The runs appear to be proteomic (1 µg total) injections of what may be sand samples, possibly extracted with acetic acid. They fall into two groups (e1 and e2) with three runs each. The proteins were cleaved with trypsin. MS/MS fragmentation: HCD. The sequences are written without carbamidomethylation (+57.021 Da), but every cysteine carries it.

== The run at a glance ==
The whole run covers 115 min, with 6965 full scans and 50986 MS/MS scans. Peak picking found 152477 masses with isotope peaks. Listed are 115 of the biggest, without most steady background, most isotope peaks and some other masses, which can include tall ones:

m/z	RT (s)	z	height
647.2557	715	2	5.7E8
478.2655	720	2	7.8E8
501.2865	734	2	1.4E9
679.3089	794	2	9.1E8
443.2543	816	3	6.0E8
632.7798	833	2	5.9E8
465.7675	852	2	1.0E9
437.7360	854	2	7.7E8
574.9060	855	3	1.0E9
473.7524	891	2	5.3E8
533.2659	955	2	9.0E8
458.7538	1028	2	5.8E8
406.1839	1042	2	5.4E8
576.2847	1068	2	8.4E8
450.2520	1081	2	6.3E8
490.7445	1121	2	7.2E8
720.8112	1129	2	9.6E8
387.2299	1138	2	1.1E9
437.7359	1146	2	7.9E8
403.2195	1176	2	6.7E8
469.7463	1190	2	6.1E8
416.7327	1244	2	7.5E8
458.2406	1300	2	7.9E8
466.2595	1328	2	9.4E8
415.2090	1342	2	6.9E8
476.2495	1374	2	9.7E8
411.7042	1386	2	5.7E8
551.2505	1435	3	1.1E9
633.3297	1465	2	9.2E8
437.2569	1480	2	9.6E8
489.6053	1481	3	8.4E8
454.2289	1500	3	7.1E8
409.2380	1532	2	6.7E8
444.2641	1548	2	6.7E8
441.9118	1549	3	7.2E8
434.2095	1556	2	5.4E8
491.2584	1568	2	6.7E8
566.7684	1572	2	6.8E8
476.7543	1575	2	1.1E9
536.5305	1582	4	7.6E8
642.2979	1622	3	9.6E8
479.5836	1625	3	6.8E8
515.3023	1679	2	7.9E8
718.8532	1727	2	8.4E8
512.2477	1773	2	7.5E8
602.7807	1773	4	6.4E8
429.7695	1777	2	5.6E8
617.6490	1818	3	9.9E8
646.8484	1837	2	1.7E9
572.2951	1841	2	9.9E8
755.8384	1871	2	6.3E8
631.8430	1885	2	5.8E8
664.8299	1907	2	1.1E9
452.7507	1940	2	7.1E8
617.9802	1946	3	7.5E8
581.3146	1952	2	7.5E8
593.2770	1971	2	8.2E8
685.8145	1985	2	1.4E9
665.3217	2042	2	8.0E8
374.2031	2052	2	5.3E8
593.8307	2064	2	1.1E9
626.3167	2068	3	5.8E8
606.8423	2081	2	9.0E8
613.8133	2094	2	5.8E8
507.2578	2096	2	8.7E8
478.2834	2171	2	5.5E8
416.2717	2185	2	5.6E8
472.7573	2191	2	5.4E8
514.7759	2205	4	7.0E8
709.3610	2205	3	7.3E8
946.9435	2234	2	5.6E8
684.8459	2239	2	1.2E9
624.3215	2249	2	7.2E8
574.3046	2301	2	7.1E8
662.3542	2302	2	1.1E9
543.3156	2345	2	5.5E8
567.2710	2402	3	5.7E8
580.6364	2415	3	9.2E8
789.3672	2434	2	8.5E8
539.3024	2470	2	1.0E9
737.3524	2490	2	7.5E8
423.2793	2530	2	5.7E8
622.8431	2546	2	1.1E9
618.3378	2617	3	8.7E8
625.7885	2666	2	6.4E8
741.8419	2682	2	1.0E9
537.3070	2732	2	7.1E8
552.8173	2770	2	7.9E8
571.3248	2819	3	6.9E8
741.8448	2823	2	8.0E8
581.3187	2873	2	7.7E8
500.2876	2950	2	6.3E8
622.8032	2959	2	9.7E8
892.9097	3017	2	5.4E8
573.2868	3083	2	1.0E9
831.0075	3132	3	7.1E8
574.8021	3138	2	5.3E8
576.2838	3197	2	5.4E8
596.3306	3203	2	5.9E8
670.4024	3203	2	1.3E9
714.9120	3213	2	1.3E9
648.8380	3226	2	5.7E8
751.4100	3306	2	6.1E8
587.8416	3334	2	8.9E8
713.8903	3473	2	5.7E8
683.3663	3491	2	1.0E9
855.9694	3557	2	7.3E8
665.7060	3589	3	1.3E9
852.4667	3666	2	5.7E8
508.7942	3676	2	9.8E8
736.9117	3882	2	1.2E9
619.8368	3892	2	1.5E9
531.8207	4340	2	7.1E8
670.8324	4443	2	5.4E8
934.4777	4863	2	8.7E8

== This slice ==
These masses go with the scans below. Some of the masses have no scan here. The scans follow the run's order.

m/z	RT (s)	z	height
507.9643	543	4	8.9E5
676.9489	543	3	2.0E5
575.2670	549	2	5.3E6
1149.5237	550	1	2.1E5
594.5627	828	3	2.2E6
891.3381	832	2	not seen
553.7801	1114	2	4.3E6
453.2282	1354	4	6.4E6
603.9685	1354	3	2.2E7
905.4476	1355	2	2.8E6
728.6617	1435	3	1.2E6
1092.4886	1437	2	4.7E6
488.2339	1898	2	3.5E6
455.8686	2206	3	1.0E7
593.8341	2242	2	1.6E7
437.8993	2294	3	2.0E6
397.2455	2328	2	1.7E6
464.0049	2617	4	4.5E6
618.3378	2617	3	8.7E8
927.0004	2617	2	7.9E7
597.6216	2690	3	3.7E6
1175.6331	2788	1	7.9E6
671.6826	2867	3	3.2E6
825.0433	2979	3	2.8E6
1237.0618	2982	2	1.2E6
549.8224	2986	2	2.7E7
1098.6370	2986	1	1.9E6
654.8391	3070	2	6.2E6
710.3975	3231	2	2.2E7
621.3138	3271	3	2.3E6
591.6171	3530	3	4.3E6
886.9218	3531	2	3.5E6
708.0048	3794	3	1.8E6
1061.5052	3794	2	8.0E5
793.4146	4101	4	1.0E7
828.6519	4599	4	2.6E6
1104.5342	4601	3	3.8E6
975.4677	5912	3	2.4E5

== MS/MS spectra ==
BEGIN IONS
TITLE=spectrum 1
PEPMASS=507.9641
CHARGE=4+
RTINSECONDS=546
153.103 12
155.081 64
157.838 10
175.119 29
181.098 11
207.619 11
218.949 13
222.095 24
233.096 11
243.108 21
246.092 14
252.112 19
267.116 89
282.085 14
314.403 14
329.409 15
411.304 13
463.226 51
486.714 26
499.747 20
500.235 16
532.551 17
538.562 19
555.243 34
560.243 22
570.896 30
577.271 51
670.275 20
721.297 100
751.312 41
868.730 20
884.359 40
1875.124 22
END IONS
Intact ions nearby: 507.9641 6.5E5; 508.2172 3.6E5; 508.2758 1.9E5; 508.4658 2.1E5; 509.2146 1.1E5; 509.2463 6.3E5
Top hit: GPMNQYNDHGSNHNSNSR
Posterior probability: 0.90
Other contenders: none
Labelled peaks:
155.081	b2
175.119	y1
463.226	y4
486.714	y9++
555.243	y10++
560.243	y5-NH3
577.271	y5
751.312	y13++
884.359	b16++

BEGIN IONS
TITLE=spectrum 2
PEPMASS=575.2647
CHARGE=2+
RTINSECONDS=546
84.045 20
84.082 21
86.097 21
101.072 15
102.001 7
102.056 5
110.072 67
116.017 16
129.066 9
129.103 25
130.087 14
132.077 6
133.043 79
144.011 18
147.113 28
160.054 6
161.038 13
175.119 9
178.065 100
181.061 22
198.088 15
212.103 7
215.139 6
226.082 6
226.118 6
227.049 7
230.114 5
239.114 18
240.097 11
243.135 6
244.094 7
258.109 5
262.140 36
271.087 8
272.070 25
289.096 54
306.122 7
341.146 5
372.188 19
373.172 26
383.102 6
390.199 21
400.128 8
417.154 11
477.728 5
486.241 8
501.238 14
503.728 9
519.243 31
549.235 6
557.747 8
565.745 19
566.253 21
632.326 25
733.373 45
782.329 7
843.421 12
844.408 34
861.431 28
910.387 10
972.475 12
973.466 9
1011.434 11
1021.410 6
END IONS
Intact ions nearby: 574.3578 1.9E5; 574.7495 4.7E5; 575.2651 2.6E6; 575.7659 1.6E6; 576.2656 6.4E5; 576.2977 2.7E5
Top hit: CQQTLEQDK
Posterior probability: 0.99
Other contenders: none
Labelled peaks:
84.045	immonium E-H2O
84.082	immonium K-NH3
86.097	immonium L/I
101.072	immonium Q
102.056	immonium E
129.103	y1-H2O
130.087	y1-NH3
133.043	a1
147.113	y1
212.103	int. QT-H2O
215.139	int. TL
230.114	int. QT
240.097	int. EQ-H2O
243.135	int. LE
244.094	int. QD
258.109	int. EQ
262.140	y2
271.087	b2-H2O
272.070	b2-NH3
289.096	b2
372.188	y3-H2O
373.172	y3-NH3
390.199	y3
400.128	b3-NH3
417.154	b3
486.241	y8-H2O++
519.243	y4
632.326	y5
733.373	y6
843.421	y7-H2O
844.408	y7-NH3
861.431	y7

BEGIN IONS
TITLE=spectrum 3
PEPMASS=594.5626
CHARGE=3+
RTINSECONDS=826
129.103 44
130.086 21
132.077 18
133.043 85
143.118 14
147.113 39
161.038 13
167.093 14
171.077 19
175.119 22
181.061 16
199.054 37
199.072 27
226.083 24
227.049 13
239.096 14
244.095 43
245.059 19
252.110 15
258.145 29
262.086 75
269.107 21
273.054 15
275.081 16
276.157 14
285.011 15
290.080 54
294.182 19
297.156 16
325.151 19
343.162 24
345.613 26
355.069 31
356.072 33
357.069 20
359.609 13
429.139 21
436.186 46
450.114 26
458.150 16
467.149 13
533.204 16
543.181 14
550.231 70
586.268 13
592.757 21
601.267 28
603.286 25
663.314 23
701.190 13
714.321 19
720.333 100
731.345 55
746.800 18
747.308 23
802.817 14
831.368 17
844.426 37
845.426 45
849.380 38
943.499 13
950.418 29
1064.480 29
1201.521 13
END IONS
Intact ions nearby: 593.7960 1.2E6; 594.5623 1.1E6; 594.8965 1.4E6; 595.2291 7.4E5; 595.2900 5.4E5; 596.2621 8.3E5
Top hit: CECMHNTEGLNCEK
Posterior probability: 0.99
Other contenders: none
Labelled peaks:
129.103	y1-H2O
130.086	y1-NH3
133.043	a1
147.113	y1
252.110	int. HN
258.145	y2-H2O
262.086	a2
269.107	int. MH
275.081	int. NC
276.157	y2
290.080	b2
359.609	b5++
429.139	int. CMH
436.186	y3
450.114	b3
458.150	b7-H2O++
467.149	b7++
533.204	y4-NH3
543.181	int. CMHN
550.231	y4
592.757	y10-NH3++
601.267	y10++
663.314	y5
720.333	y6
746.800	y12++
747.308	y12++ iso1
802.817	y13-NH3++
831.368	y7-H2O
849.380	y7
950.418	y8
1064.480	y9
1201.521	y10
Apparently also in the isolation window: ENVIQNNEAR (2+, m/z 593.80): y1 175.119, b3 343.162, y5 603.286, y6 731.345, y7 844.426, y8 943.499

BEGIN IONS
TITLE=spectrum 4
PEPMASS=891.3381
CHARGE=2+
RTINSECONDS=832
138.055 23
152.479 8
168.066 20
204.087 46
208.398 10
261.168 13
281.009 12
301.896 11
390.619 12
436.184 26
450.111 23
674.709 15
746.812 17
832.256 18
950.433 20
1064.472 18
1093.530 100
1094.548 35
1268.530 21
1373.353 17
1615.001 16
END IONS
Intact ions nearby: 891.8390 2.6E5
Same neutral mass as scan 3, at another charge and at about the same time. Shared peaks include that scan's b3, y3, y8, y9 and y12++.
Top hit: CECMHNTEGLNCEK
Posterior probability: 0.90
Other contenders: none
Labelled peaks:
436.184	y3
450.111	b3
746.812	y12++
832.256	b6
950.433	y8
1064.472	y9

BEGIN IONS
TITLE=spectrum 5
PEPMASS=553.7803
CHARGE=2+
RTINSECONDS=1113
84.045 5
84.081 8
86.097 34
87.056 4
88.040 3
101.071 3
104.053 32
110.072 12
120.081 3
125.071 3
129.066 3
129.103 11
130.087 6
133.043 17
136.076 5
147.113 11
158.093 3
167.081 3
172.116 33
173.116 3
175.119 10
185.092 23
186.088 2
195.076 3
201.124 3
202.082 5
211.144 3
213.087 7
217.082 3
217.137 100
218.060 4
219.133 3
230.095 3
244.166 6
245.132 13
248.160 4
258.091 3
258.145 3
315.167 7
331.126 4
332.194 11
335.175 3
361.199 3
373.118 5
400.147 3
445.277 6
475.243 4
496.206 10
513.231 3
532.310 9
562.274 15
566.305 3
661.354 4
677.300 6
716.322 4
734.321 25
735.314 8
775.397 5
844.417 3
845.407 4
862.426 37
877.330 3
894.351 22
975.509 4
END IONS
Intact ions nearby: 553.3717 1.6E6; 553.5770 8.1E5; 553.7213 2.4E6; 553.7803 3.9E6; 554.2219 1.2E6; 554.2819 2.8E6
Top hit: MISNESLNAK
Posterior probability: 0.99
Other contenders: none
Labelled peaks:
84.045	immonium E-H2O
84.081	immonium K-NH3
86.097	immonium L/I
87.056	immonium N
104.053	immonium M
129.103	y1-H2O
130.087	y1-NH3
147.113	y1
158.093	int. NA-CO
186.088	int. NA
201.124	y2-NH3
202.082	int. SN
217.082	int. ES
217.137	a2
245.132	b2
258.145	y5-NH3++
315.167	y3-NH3
331.126	int. SNE
332.194	y3
445.277	y4
532.310	y5
661.354	y6
775.397	y7
844.417	y8-H2O
845.407	y8-NH3
862.426	y8
975.509	y9

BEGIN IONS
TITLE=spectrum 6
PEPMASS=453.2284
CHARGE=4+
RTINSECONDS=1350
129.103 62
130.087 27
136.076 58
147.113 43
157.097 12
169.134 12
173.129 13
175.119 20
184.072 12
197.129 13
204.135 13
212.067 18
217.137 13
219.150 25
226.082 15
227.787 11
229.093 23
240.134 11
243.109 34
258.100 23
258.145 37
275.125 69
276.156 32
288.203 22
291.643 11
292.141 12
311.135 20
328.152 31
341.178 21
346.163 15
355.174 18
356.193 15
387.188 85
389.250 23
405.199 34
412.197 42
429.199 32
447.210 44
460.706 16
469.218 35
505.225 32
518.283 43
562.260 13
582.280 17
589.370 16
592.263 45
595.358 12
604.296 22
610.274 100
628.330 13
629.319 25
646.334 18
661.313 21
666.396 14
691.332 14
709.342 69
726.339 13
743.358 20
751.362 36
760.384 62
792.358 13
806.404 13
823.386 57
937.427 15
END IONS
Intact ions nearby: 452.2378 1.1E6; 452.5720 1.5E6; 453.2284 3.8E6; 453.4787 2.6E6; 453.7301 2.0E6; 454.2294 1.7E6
Top hit: HHATYVNNLNQIEEK
Posterior probability: 0.99
Other contenders: none
Labelled peaks:
129.103	y1-H2O
130.087	y1-NH3
136.076	immonium Y
147.113	y1
229.093	int. NN
243.109	int. NQ
258.145	y2-H2O
275.125	b2
276.156	y2
328.152	b3-H2O
346.163	b3
355.174	b6++
356.193	int. LNQ
387.188	y3-H2O
405.199	y3
412.197	b7++
429.199	b4-H2O
447.210	b4
460.706	b8-NH3++
469.218	b8++
518.283	y4
582.280	a5
592.263	b5-H2O
610.274	b5
628.330	y5-H2O
629.319	y5-NH3
691.332	b6-H2O
709.342	b6
743.358	y6-NH3
760.384	y6
823.386	b7
937.427	b8

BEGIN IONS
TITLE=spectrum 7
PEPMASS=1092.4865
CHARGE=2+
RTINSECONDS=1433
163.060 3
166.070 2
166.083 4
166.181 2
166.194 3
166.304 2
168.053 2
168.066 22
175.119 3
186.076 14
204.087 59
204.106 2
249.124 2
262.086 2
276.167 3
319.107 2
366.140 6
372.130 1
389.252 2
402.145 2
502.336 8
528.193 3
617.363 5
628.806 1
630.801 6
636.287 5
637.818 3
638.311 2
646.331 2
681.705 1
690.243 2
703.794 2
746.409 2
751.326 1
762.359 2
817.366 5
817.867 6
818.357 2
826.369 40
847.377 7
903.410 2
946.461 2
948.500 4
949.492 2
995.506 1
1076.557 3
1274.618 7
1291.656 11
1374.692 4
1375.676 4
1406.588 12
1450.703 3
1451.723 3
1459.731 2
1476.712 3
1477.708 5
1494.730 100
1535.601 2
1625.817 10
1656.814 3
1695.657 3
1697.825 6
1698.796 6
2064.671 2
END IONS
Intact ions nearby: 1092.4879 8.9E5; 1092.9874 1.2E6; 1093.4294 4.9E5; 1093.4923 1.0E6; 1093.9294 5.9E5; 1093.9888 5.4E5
Top hit: TN(HexNAc2Hex3)QTTEDLLTR
Posterior probability: 0.90
Other contenders: none
Labelled peaks:
168.066	HexNAc-2H2O oxonium
175.119	y1
186.076	HexNAc-H2O oxonium
204.087	HexNAc oxonium
276.167	y2
366.140	HexHexNAc oxonium
389.252	y3
502.336	y4
528.193	Hex2HexNAc oxonium
617.363	y5
646.331	Y0++
746.409	y6
903.410	b8
948.500	y8
1076.557	y9
1291.656	Y0
1494.730	Y1
1697.825	Y2

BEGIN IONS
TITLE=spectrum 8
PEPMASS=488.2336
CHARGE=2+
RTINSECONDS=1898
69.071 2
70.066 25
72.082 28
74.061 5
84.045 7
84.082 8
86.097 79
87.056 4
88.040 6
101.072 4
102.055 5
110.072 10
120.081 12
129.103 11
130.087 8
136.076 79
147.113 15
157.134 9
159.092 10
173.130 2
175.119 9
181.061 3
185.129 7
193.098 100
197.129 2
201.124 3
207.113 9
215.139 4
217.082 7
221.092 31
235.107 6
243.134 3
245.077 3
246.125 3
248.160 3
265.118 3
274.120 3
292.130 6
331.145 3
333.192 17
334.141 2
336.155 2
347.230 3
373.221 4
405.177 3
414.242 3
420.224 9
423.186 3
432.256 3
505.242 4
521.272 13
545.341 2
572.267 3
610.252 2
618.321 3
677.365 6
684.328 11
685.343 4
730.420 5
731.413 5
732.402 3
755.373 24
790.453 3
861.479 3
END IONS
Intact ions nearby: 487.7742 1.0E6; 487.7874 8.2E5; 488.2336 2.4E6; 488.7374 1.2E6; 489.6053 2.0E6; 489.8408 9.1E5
Top hit: GYAYTSWK
Posterior probability: 0.99
Other contenders: none
Labelled peaks:
74.061	immonium T
84.082	immonium K-NH3
129.103	y1-H2O
130.087	y1-NH3
136.076	immonium Y
147.113	y1
159.092	immonium W
193.098	a2
207.113	int. YA-CO
221.092	b2
235.107	int. YA
265.118	int. YT
274.120	b3-H2O
292.130	b3
333.192	y2
336.155	int. AYT
420.224	y3
423.186	int. AYTS
521.272	y4
755.373	y6

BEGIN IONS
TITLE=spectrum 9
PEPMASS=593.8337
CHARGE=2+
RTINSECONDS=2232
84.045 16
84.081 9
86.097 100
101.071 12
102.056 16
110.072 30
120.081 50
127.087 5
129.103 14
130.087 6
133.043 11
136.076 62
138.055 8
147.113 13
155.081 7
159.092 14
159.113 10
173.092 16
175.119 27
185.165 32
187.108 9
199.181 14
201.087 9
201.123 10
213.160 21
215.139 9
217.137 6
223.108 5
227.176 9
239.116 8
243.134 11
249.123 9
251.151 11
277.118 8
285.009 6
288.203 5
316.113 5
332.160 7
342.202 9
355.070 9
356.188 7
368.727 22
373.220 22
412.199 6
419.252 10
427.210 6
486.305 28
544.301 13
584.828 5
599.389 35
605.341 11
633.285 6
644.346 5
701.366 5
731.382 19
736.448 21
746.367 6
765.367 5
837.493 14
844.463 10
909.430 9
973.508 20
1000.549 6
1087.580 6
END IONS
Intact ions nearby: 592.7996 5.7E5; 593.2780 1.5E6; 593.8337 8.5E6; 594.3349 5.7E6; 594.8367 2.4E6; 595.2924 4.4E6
Top hit: VSYTHLLPTR
Posterior probability: 0.99
Other contenders: none
Labelled peaks:
86.097	immonium L/I
110.072	immonium H
136.076	immonium Y
159.113	a2
175.119	y1
187.108	b2
199.181	int. LL-CO
227.176	int. LL
239.116	int. TH
251.151	int. HL
332.160	b3-H2O
368.727	y6++
373.220	y3
419.252	y7++
486.305	y4
544.301	y9++
584.828	precursor-H2O++
599.389	y5
701.366	b6
736.448	y6
837.493	y7

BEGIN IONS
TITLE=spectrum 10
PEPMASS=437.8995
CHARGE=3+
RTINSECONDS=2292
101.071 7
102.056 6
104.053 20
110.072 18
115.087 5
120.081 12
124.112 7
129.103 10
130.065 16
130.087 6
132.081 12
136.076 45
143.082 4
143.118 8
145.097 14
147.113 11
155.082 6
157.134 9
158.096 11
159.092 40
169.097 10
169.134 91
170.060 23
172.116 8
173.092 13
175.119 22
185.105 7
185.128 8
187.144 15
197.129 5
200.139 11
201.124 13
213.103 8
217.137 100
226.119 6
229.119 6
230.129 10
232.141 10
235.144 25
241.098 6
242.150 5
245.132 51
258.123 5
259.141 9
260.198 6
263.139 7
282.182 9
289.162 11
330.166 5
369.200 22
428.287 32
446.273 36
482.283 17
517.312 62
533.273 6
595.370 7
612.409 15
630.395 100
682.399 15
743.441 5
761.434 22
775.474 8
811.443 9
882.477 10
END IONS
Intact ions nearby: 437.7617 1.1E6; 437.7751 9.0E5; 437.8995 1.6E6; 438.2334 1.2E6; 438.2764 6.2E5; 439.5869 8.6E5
Top hit: WATAAESLIHGR
Posterior probability: 0.99
Other contenders: none
Labelled peaks:
102.056	immonium E
110.072	immonium H
159.092	immonium W
175.119	y1
185.105	y3++
230.129	a2
232.141	y2
258.123	b2
369.200	y3
482.283	y4
595.370	y5
682.399	y6
811.443	y7
882.477	y8
Apparently also in the isolation window: LMLAGITR (2+, m/z 437.76): b2 245.132, y4 446.273, y5 517.312, y6 630.395, y7 761.434

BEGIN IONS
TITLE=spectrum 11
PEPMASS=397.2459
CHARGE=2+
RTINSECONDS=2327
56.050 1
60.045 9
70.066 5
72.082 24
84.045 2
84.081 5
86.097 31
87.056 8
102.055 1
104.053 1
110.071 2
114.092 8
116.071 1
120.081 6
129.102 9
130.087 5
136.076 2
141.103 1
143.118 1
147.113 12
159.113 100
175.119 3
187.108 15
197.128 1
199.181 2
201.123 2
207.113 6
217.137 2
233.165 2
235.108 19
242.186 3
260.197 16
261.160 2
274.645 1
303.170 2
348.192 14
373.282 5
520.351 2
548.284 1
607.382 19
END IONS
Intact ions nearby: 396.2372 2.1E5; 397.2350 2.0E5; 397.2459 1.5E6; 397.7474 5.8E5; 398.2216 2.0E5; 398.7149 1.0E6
Top hit: SVSFILK
Posterior probability: 0.50
Other contenders: SVSFLLK (0.50)
I/L variants: identical fragment masses.
Labelled peaks under the best match:
60.045	a1
72.082	immonium V
84.081	immonium K-NH3
86.097	immonium L/I
120.081	immonium F
129.102	y1-H2O
130.087	y1-NH3
147.113	y1
159.113	a2
187.108	b2
207.113	int. SF-CO
233.165	int. FI-CO
235.108	int. SF
242.186	y2-H2O
260.197	y2
261.160	int. FI
348.192	int. SFI
373.282	y3
520.351	y4
607.382	y5

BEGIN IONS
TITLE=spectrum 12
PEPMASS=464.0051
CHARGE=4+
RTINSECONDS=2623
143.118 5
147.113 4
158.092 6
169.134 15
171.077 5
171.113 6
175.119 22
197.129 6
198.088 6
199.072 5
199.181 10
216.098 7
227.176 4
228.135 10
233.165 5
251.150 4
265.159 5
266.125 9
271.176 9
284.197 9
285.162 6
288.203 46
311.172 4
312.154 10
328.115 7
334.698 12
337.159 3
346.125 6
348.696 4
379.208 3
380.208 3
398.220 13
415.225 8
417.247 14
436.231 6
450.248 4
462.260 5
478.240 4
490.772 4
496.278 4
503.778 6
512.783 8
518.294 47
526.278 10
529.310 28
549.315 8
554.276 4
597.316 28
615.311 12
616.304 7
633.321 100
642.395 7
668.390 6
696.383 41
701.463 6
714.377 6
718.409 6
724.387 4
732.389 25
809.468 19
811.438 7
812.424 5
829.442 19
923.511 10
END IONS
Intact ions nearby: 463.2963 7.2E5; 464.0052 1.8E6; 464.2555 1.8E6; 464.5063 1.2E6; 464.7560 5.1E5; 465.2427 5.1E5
Top hit: FLHQAVLNTPVDTEIR
Posterior probability: 0.99
Other contenders: none
Labelled peaks:
143.118	int. AV-CO
158.092	y1-NH3
169.134	int. PV-CO
171.113	int. AV
175.119	y1
197.129	int. PV
198.088	int. NT-H2O
216.098	int. NT
228.135	int. LN
233.165	a2
251.150	int. LH
266.125	int. HQ
271.176	y2-NH3
284.197	int. AVL
288.203	y2
312.154	int. PVD
328.115	int. DTE-H2O
346.125	int. DTE
348.696	b6++
379.208	int. LHQ
380.208	b3-H2O
398.220	b3
415.225	y7++
417.247	y3
436.231	int. HQAV
450.248	int. LHQA
462.260	b8++
503.778	b9-H2O++
512.783	b9++
518.294	y4
526.278	b4
597.316	b5
615.311	y5-H2O
633.321	y5
668.390	a6
696.383	b6
714.377	y6-H2O
732.389	y6
809.468	b7
811.438	y7-H2O
812.424	y7-NH3
829.442	y7
923.511	b8

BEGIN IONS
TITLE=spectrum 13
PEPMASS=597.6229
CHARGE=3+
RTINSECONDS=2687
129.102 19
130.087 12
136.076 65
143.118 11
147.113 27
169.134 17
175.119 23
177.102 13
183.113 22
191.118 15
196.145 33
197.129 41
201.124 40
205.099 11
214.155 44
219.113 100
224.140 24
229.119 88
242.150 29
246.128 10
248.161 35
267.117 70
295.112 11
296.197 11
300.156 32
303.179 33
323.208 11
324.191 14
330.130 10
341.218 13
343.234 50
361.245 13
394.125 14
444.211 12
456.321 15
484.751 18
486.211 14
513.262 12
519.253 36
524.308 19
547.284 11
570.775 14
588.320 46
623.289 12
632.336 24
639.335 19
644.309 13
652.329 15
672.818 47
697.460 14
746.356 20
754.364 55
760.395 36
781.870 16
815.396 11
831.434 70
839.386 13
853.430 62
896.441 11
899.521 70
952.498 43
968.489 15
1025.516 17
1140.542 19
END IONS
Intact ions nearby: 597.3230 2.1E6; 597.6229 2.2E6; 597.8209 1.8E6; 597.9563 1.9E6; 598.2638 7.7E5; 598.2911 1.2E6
Top hit: LDAFGFDGHAQISEQR
Posterior probability: 0.99
Other contenders: none
Labelled peaks:
175.119	y1
201.124	a2
229.119	b2
300.156	b3
303.179	y2
484.751	y8++
513.262	y9++
519.253	y4
570.775	y10++
632.336	y5
644.309	y11++
672.818	y12++
746.356	y13++
760.395	y6
781.870	y14++
831.434	y7
839.386	y15++
968.489	y8
1025.516	y9
1140.542	y10

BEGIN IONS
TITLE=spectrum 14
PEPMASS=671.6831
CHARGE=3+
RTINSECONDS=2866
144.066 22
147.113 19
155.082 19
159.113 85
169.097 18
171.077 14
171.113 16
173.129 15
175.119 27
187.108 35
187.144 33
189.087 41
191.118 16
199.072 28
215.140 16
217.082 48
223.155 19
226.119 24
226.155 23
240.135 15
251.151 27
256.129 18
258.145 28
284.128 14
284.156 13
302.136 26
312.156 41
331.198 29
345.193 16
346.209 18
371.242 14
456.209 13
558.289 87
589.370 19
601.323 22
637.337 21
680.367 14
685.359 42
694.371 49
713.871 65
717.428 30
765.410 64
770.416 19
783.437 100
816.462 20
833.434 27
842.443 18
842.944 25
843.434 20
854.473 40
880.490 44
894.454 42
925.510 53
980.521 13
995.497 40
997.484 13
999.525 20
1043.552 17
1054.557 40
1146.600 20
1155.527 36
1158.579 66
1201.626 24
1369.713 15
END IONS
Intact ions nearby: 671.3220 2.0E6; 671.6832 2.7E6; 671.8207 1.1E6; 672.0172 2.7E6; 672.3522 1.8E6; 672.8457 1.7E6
Top hit: DTLGSLGPAFEAAPKPDAQK
Posterior probability: 0.99
Other contenders: none
Labelled peaks:
147.113	y1
155.082	int. GP
169.097	int. PA
171.113	int. LG
187.144	int. TL-CO
189.087	a2
199.072	b2-H2O
215.140	int. TL
217.082	b2
226.119	int. GPA
226.155	int. PK
240.135	int. AAP
258.145	y2-NH3
312.156	b3-H2O
346.209	y3
456.209	b5-H2O
558.289	y5
685.359	y13++
713.871	y14++
770.416	y15++
783.437	y7
833.434	y17-H2O++
842.443	y17++
842.944	y17++ iso1
854.473	y8
925.510	y9
1054.557	y10
1201.626	y11
1369.713	y13

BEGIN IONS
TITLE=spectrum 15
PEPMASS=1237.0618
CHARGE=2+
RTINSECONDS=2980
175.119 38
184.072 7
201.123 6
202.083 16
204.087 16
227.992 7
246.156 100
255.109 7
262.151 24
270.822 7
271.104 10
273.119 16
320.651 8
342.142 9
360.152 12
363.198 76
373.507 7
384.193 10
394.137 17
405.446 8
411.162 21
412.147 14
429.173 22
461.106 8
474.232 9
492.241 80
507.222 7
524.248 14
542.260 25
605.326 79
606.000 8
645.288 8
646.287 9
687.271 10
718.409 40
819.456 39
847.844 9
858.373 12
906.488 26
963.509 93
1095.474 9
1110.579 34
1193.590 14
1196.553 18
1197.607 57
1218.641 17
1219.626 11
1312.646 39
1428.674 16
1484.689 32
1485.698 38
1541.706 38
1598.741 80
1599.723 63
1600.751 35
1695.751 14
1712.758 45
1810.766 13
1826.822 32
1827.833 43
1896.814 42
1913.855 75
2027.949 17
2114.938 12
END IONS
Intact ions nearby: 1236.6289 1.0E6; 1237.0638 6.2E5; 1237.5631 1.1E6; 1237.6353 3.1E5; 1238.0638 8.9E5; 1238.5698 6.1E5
Top hit: SANSSLSNNGGGDDSFGSTLLETSR
Posterior probability: 0.99
Other contenders: none
Labelled peaks:
175.119	y1
184.072	int. NS-H2O
201.123	int. SL
202.083	int. NS
255.109	b3-H2O
262.151	y2
273.119	b3
342.142	b4-H2O
360.152	b4
363.198	y3
429.173	b5-H2O
474.232	y4-H2O
492.241	y4
542.260	b6-H2O
605.326	y5
718.409	y6
819.456	y7
906.488	y8
963.509	y9
1110.579	y10
1197.607	y11
1312.646	y12
1484.689	y14
1485.698	y14 iso1
1541.706	y15
1598.741	y16
1695.751	y17-NH3
1712.758	y17
1826.822	y18
1827.833	y18 iso1
1896.814	y19-NH3
1913.855	y19

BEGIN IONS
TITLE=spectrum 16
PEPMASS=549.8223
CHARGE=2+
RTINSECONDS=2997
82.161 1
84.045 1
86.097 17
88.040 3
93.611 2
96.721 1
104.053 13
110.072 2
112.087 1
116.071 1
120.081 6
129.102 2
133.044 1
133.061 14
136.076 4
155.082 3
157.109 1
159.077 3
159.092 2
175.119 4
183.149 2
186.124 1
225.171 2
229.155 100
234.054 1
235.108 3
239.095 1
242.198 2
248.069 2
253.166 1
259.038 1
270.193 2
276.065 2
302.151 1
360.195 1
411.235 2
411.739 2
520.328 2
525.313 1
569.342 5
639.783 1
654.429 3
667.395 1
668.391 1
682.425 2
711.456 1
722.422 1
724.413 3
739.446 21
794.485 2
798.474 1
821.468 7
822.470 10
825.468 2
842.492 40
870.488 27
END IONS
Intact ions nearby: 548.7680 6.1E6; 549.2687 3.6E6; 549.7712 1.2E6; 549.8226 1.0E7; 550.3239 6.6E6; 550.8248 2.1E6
Top hit: RIPTTIGMPL
Posterior probability: 0.98
Other contenders: none
Labelled peaks:
86.097	immonium L/I
104.053	immonium M
112.087	immonium R-NH3
229.155	y2
242.198	a2
253.166	b2-NH3
270.193	b2
360.195	y3
569.342	b5
654.429	a6
682.425	b6
711.456	a7
722.422	b7-NH3
739.446	b7
842.492	a8
870.488	b8

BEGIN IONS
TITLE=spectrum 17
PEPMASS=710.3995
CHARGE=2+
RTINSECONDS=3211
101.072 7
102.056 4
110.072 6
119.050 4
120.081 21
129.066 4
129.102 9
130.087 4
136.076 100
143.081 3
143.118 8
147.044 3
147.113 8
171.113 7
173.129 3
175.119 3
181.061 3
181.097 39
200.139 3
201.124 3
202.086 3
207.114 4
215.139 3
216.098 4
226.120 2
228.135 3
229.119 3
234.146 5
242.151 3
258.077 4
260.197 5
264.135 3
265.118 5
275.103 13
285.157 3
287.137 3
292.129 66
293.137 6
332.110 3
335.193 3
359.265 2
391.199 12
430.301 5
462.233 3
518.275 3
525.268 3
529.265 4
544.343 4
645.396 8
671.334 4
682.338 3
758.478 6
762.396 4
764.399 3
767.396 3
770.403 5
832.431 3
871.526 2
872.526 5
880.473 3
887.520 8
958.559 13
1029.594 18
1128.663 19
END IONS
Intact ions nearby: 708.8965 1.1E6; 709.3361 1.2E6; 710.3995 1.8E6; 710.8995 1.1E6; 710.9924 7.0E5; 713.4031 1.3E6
Top hit: YQVAAEITNAVLK
Posterior probability: 0.99
Other contenders: none
Labelled peaks:
101.072	immonium Q
102.056	immonium E
129.102	y1-H2O
130.087	y1-NH3
136.076	immonium Y
143.081	int. AA
143.118	int. VA-CO
147.113	y1
171.113	int. VA
200.139	int. QV-CO
215.139	int. IT
216.098	int. TN
228.135	int. QV
242.151	int. VAA
260.197	y2
264.135	a2
275.103	b2-NH3
285.157	int. NAV
287.137	int. TNA
292.129	b2
359.265	y3
391.199	b3
430.301	y4
462.233	b4
544.343	y5
645.396	y6
758.478	y7
887.520	y8
958.559	y9
1029.594	y10
1128.663	y11

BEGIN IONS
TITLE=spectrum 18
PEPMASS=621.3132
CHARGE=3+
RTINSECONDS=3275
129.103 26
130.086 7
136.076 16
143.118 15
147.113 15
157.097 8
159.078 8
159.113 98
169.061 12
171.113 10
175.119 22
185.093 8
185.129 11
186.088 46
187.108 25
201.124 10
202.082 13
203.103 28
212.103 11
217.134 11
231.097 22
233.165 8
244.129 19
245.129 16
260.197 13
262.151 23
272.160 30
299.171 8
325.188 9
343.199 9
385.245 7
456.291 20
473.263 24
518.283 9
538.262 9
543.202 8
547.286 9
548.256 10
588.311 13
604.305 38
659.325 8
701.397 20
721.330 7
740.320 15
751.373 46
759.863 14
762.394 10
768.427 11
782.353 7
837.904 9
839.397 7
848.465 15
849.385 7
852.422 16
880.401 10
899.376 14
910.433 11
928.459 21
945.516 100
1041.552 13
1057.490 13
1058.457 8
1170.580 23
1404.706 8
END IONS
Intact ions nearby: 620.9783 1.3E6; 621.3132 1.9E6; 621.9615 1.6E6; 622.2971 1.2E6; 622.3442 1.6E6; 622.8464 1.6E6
Top hit: SVGVSNFEICHLEELK selected as M+1
Posterior probability: 0.99
Other contenders: none
Labelled peaks:
129.103	y1-H2O
130.086	y1-NH3
147.113	y1
159.113	a2
187.108	b2
244.129	b3
260.197	y2
325.188	b4-H2O
343.199	b4
518.283	y4
659.325	y10++
759.863	y12++
768.427	y6
837.904	y14++
928.459	y7
1041.552	y8
1170.580	y9

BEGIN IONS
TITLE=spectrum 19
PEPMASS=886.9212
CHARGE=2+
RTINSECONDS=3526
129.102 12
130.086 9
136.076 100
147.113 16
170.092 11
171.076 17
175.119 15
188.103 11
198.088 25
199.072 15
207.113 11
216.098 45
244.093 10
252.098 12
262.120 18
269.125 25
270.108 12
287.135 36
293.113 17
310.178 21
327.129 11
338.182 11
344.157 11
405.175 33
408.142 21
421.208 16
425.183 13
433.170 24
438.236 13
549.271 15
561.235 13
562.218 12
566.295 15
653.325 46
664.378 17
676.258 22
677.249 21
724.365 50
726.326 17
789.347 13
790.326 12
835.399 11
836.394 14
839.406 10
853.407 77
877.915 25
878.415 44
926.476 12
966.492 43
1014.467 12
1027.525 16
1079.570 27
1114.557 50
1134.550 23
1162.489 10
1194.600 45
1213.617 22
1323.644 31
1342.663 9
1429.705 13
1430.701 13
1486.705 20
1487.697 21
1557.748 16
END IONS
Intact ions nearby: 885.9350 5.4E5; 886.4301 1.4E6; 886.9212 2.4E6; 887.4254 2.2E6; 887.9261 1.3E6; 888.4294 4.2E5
Top hit: QSAYEDLIEASQQYK
Posterior probability: 0.99
Other contenders: none
Labelled peaks:
129.102	y1-H2O
130.086	y1-NH3
136.076	immonium Y
147.113	y1
188.103	a2
198.088	b2-H2O
199.072	b2-NH3
216.098	b2
269.125	b3-H2O
270.108	b3-NH3
287.135	b3
293.113	int. YE
310.178	y2
344.157	int. SQQ
408.142	int. YED
421.208	y3-NH3
433.170	b4-NH3
438.236	y3
549.271	y4-NH3
561.235	b5-H2O
562.218	b5-NH3
566.295	y4
653.325	y5
676.258	b6-H2O
677.249	b6-NH3
724.365	y6
789.347	b7-H2O
790.326	b7-NH3
835.399	y7-H2O
853.407	y7
877.915	precursor-H2O++
878.415	precursor-NH3++
966.492	y8
1079.570	y9
1194.600	y10
1323.644	y11
1486.705	y12
1487.697	y12 iso1
1557.748	y13

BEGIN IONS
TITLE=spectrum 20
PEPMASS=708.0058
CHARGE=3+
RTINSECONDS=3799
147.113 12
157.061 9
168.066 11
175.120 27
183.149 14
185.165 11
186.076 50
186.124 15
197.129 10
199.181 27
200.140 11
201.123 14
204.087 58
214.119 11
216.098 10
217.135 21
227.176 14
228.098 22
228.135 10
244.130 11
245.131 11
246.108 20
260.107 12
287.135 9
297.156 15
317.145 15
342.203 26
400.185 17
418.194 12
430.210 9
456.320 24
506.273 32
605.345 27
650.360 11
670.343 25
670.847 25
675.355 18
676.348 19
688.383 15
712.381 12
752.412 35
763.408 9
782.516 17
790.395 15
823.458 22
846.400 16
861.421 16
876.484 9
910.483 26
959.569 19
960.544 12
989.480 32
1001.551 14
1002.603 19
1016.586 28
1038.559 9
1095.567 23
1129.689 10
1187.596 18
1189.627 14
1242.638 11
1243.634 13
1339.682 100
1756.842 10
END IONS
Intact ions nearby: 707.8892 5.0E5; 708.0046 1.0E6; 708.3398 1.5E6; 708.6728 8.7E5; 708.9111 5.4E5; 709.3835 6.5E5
Top hit: SSAATPFGQSAFVSMLR with O-linked sugar of composition HexNAc1Hex1 (+365.132 Da) (unlocalised)
Posterior probability: 0.90
Other contenders: none
Labelled peaks:
157.061	b2-H2O
168.066	HexNAc-2H2O oxonium
175.120	y1
186.076	HexNAc-H2O oxonium
204.087	HexNAc oxonium
216.098	int. QS
228.098	b3-H2O
244.130	int. AAT
245.131	y4-NH3++
246.108	b3
287.135	int. QSA
317.145	b4
400.185	b5-H2O
418.194	b5
430.210	int. PFGQ
506.273	y4
605.345	y5
670.343	y12++
670.847	y12++ iso1
752.412	y6
823.458	y7
910.483	y8
1038.559	y9
1095.567	y10
1242.638	y11
1243.634	y11 iso1
1339.682	y12
1756.842	Y0

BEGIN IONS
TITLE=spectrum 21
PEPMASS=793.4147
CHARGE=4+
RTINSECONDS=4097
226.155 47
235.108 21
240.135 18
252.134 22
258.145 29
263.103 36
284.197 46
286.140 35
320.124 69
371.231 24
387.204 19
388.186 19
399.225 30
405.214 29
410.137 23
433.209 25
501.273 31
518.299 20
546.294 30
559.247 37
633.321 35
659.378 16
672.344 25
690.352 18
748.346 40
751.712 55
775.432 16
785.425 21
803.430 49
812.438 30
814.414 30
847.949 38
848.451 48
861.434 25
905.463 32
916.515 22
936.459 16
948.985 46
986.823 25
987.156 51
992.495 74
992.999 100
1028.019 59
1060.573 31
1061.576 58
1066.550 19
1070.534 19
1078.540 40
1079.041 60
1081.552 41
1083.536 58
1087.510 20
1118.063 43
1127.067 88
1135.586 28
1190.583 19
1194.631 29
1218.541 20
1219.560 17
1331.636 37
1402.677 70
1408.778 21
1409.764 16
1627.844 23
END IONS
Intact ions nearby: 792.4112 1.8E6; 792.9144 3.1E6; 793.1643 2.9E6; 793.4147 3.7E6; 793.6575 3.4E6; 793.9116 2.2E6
Top hit: VIGSTEESVHFLMLPKPDESLIDETVER
Posterior probability: 0.90
Other contenders: none
Labelled peaks:
633.321	y5
748.346	y6
814.414	y14++
861.434	y7
936.459	y16++
986.823	y26+++
987.156	y26+++ iso1
992.999	y17++
1066.550	y18++
1190.583	y10
1402.677	y12
1627.844	y14

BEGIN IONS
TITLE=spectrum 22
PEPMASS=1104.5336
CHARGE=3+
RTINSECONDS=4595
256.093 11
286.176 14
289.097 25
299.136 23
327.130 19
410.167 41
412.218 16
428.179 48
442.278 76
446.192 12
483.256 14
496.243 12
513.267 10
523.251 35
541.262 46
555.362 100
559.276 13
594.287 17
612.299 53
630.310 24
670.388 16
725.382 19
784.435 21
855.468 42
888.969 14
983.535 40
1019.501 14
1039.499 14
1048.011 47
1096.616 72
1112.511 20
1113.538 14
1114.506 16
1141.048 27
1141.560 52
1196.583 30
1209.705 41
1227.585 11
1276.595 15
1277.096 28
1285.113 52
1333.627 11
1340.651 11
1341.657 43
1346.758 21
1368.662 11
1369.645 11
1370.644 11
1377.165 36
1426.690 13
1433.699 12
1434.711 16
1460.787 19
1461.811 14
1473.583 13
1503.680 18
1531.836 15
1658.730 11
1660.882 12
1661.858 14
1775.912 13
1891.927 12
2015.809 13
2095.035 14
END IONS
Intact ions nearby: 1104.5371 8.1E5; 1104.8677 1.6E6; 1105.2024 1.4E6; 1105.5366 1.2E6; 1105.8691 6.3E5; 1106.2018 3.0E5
Top hit: ESGATLAICQWGFDDEANHLLQANDLPAVR
Posterior probability: 0.99
Other contenders: none
Labelled peaks:
256.093	b3-H2O
286.176	int. ATL
289.097	int. CQ
327.130	b4-H2O
428.179	b5-H2O
442.278	y4
446.192	b5
483.256	y9-H2O++
541.262	b6-H2O
555.362	y5
559.276	b6
612.299	b7-H2O
630.310	b7
670.388	y6
725.382	b8-H2O
784.435	y7
855.468	y8
983.535	y9
1019.501	y18++
1039.499	y19-NH3++
1048.011	y19++
1096.616	y10
1141.048	y20++
1141.560	y20++ iso1
1196.583	y21-NH3++
1209.705	y11
1276.595	y22-NH3++
1277.096	y22-NH3++ iso1
1285.113	y22++
1341.657	y23++
1346.758	y12
1368.662	y24-NH3++
1377.165	y24++
1433.699	y25++
1460.787	y13
1531.836	y14
1660.882	y15
1775.912	y16
2095.035	y19

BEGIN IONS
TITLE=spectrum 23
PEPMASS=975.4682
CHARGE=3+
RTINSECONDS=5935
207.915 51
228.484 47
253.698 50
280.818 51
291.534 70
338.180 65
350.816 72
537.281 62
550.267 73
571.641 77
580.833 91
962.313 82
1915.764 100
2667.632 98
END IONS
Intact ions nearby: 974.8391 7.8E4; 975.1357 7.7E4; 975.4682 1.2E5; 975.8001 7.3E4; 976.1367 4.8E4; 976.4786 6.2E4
Top hit: VLCSLFALNNADFSALFNDFNPDYR selected as M+1
Posterior probability: 0.50
Other contenders: none
Labelled peaks:
338.180	y2
550.267	y4

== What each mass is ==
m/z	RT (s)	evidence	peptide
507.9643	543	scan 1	GPMNQYNDHGSNHNSNSR
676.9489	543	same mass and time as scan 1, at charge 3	GPMNQYNDHGSNHNSNSR
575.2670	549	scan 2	CQQTLEQDK
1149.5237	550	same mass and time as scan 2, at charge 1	CQQTLEQDK
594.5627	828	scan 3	CECMHNTEGLNCEK
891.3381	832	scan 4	CECMHNTEGLNCEK
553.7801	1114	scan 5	MISNESLNAK
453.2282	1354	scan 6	HHATYVNNLNQIEEK
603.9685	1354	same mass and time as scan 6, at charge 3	HHATYVNNLNQIEEK
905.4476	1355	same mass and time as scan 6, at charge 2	HHATYVNNLNQIEEK
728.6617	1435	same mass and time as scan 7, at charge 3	TN(HexNAc2Hex3)QTTEDLLTR
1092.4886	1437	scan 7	TN(HexNAc2Hex3)QTTEDLLTR
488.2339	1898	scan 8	GYAYTSWK
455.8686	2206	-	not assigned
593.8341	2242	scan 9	VSYTHLLPTR
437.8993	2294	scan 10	WATAAESLIHGR
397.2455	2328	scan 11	SVSFILK (I or L uncertain)
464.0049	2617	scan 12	FLHQAVLNTPVDTEIR
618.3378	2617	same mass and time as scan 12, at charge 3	FLHQAVLNTPVDTEIR
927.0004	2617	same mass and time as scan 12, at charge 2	FLHQAVLNTPVDTEIR
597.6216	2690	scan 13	LDAFGFDGHAQISEQR
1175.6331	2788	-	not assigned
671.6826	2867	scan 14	DTLGSLGPAFEAAPKPDAQK
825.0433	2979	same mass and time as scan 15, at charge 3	SANSSLSNNGGGDDSFGSTLLETSR
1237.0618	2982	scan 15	SANSSLSNNGGGDDSFGSTLLETSR
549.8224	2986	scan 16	RIPTTIGMPL
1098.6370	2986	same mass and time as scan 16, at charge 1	RIPTTIGMPL
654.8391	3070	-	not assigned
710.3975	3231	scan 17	YQVAAEITNAVLK
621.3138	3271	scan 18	SVGVSNFEICHLEELK selected as M+1
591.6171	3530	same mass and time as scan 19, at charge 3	QSAYEDLIEASQQYK
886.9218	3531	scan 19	QSAYEDLIEASQQYK
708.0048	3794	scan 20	SSAATPFGQSAFVSMLR with O-linked sugar of composition HexNAc1Hex1 (+365.132 Da); the site is not settled
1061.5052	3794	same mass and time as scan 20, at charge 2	SSAATPFGQSAFVSMLR + O-linked sugar of composition HexNAc1Hex1 (+365.132 Da) (site open)
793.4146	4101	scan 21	VIGSTEESVHFLMLPKPDESLIDETVER
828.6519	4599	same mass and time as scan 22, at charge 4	ESGATLAICQWGFDDEANHLLQANDLPAVR
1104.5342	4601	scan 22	ESGATLAICQWGFDDEANHLLQANDLPAVR
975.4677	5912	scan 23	VLCSLFALNNADFSALFNDFNPDYR selected as M+1 (only a guess)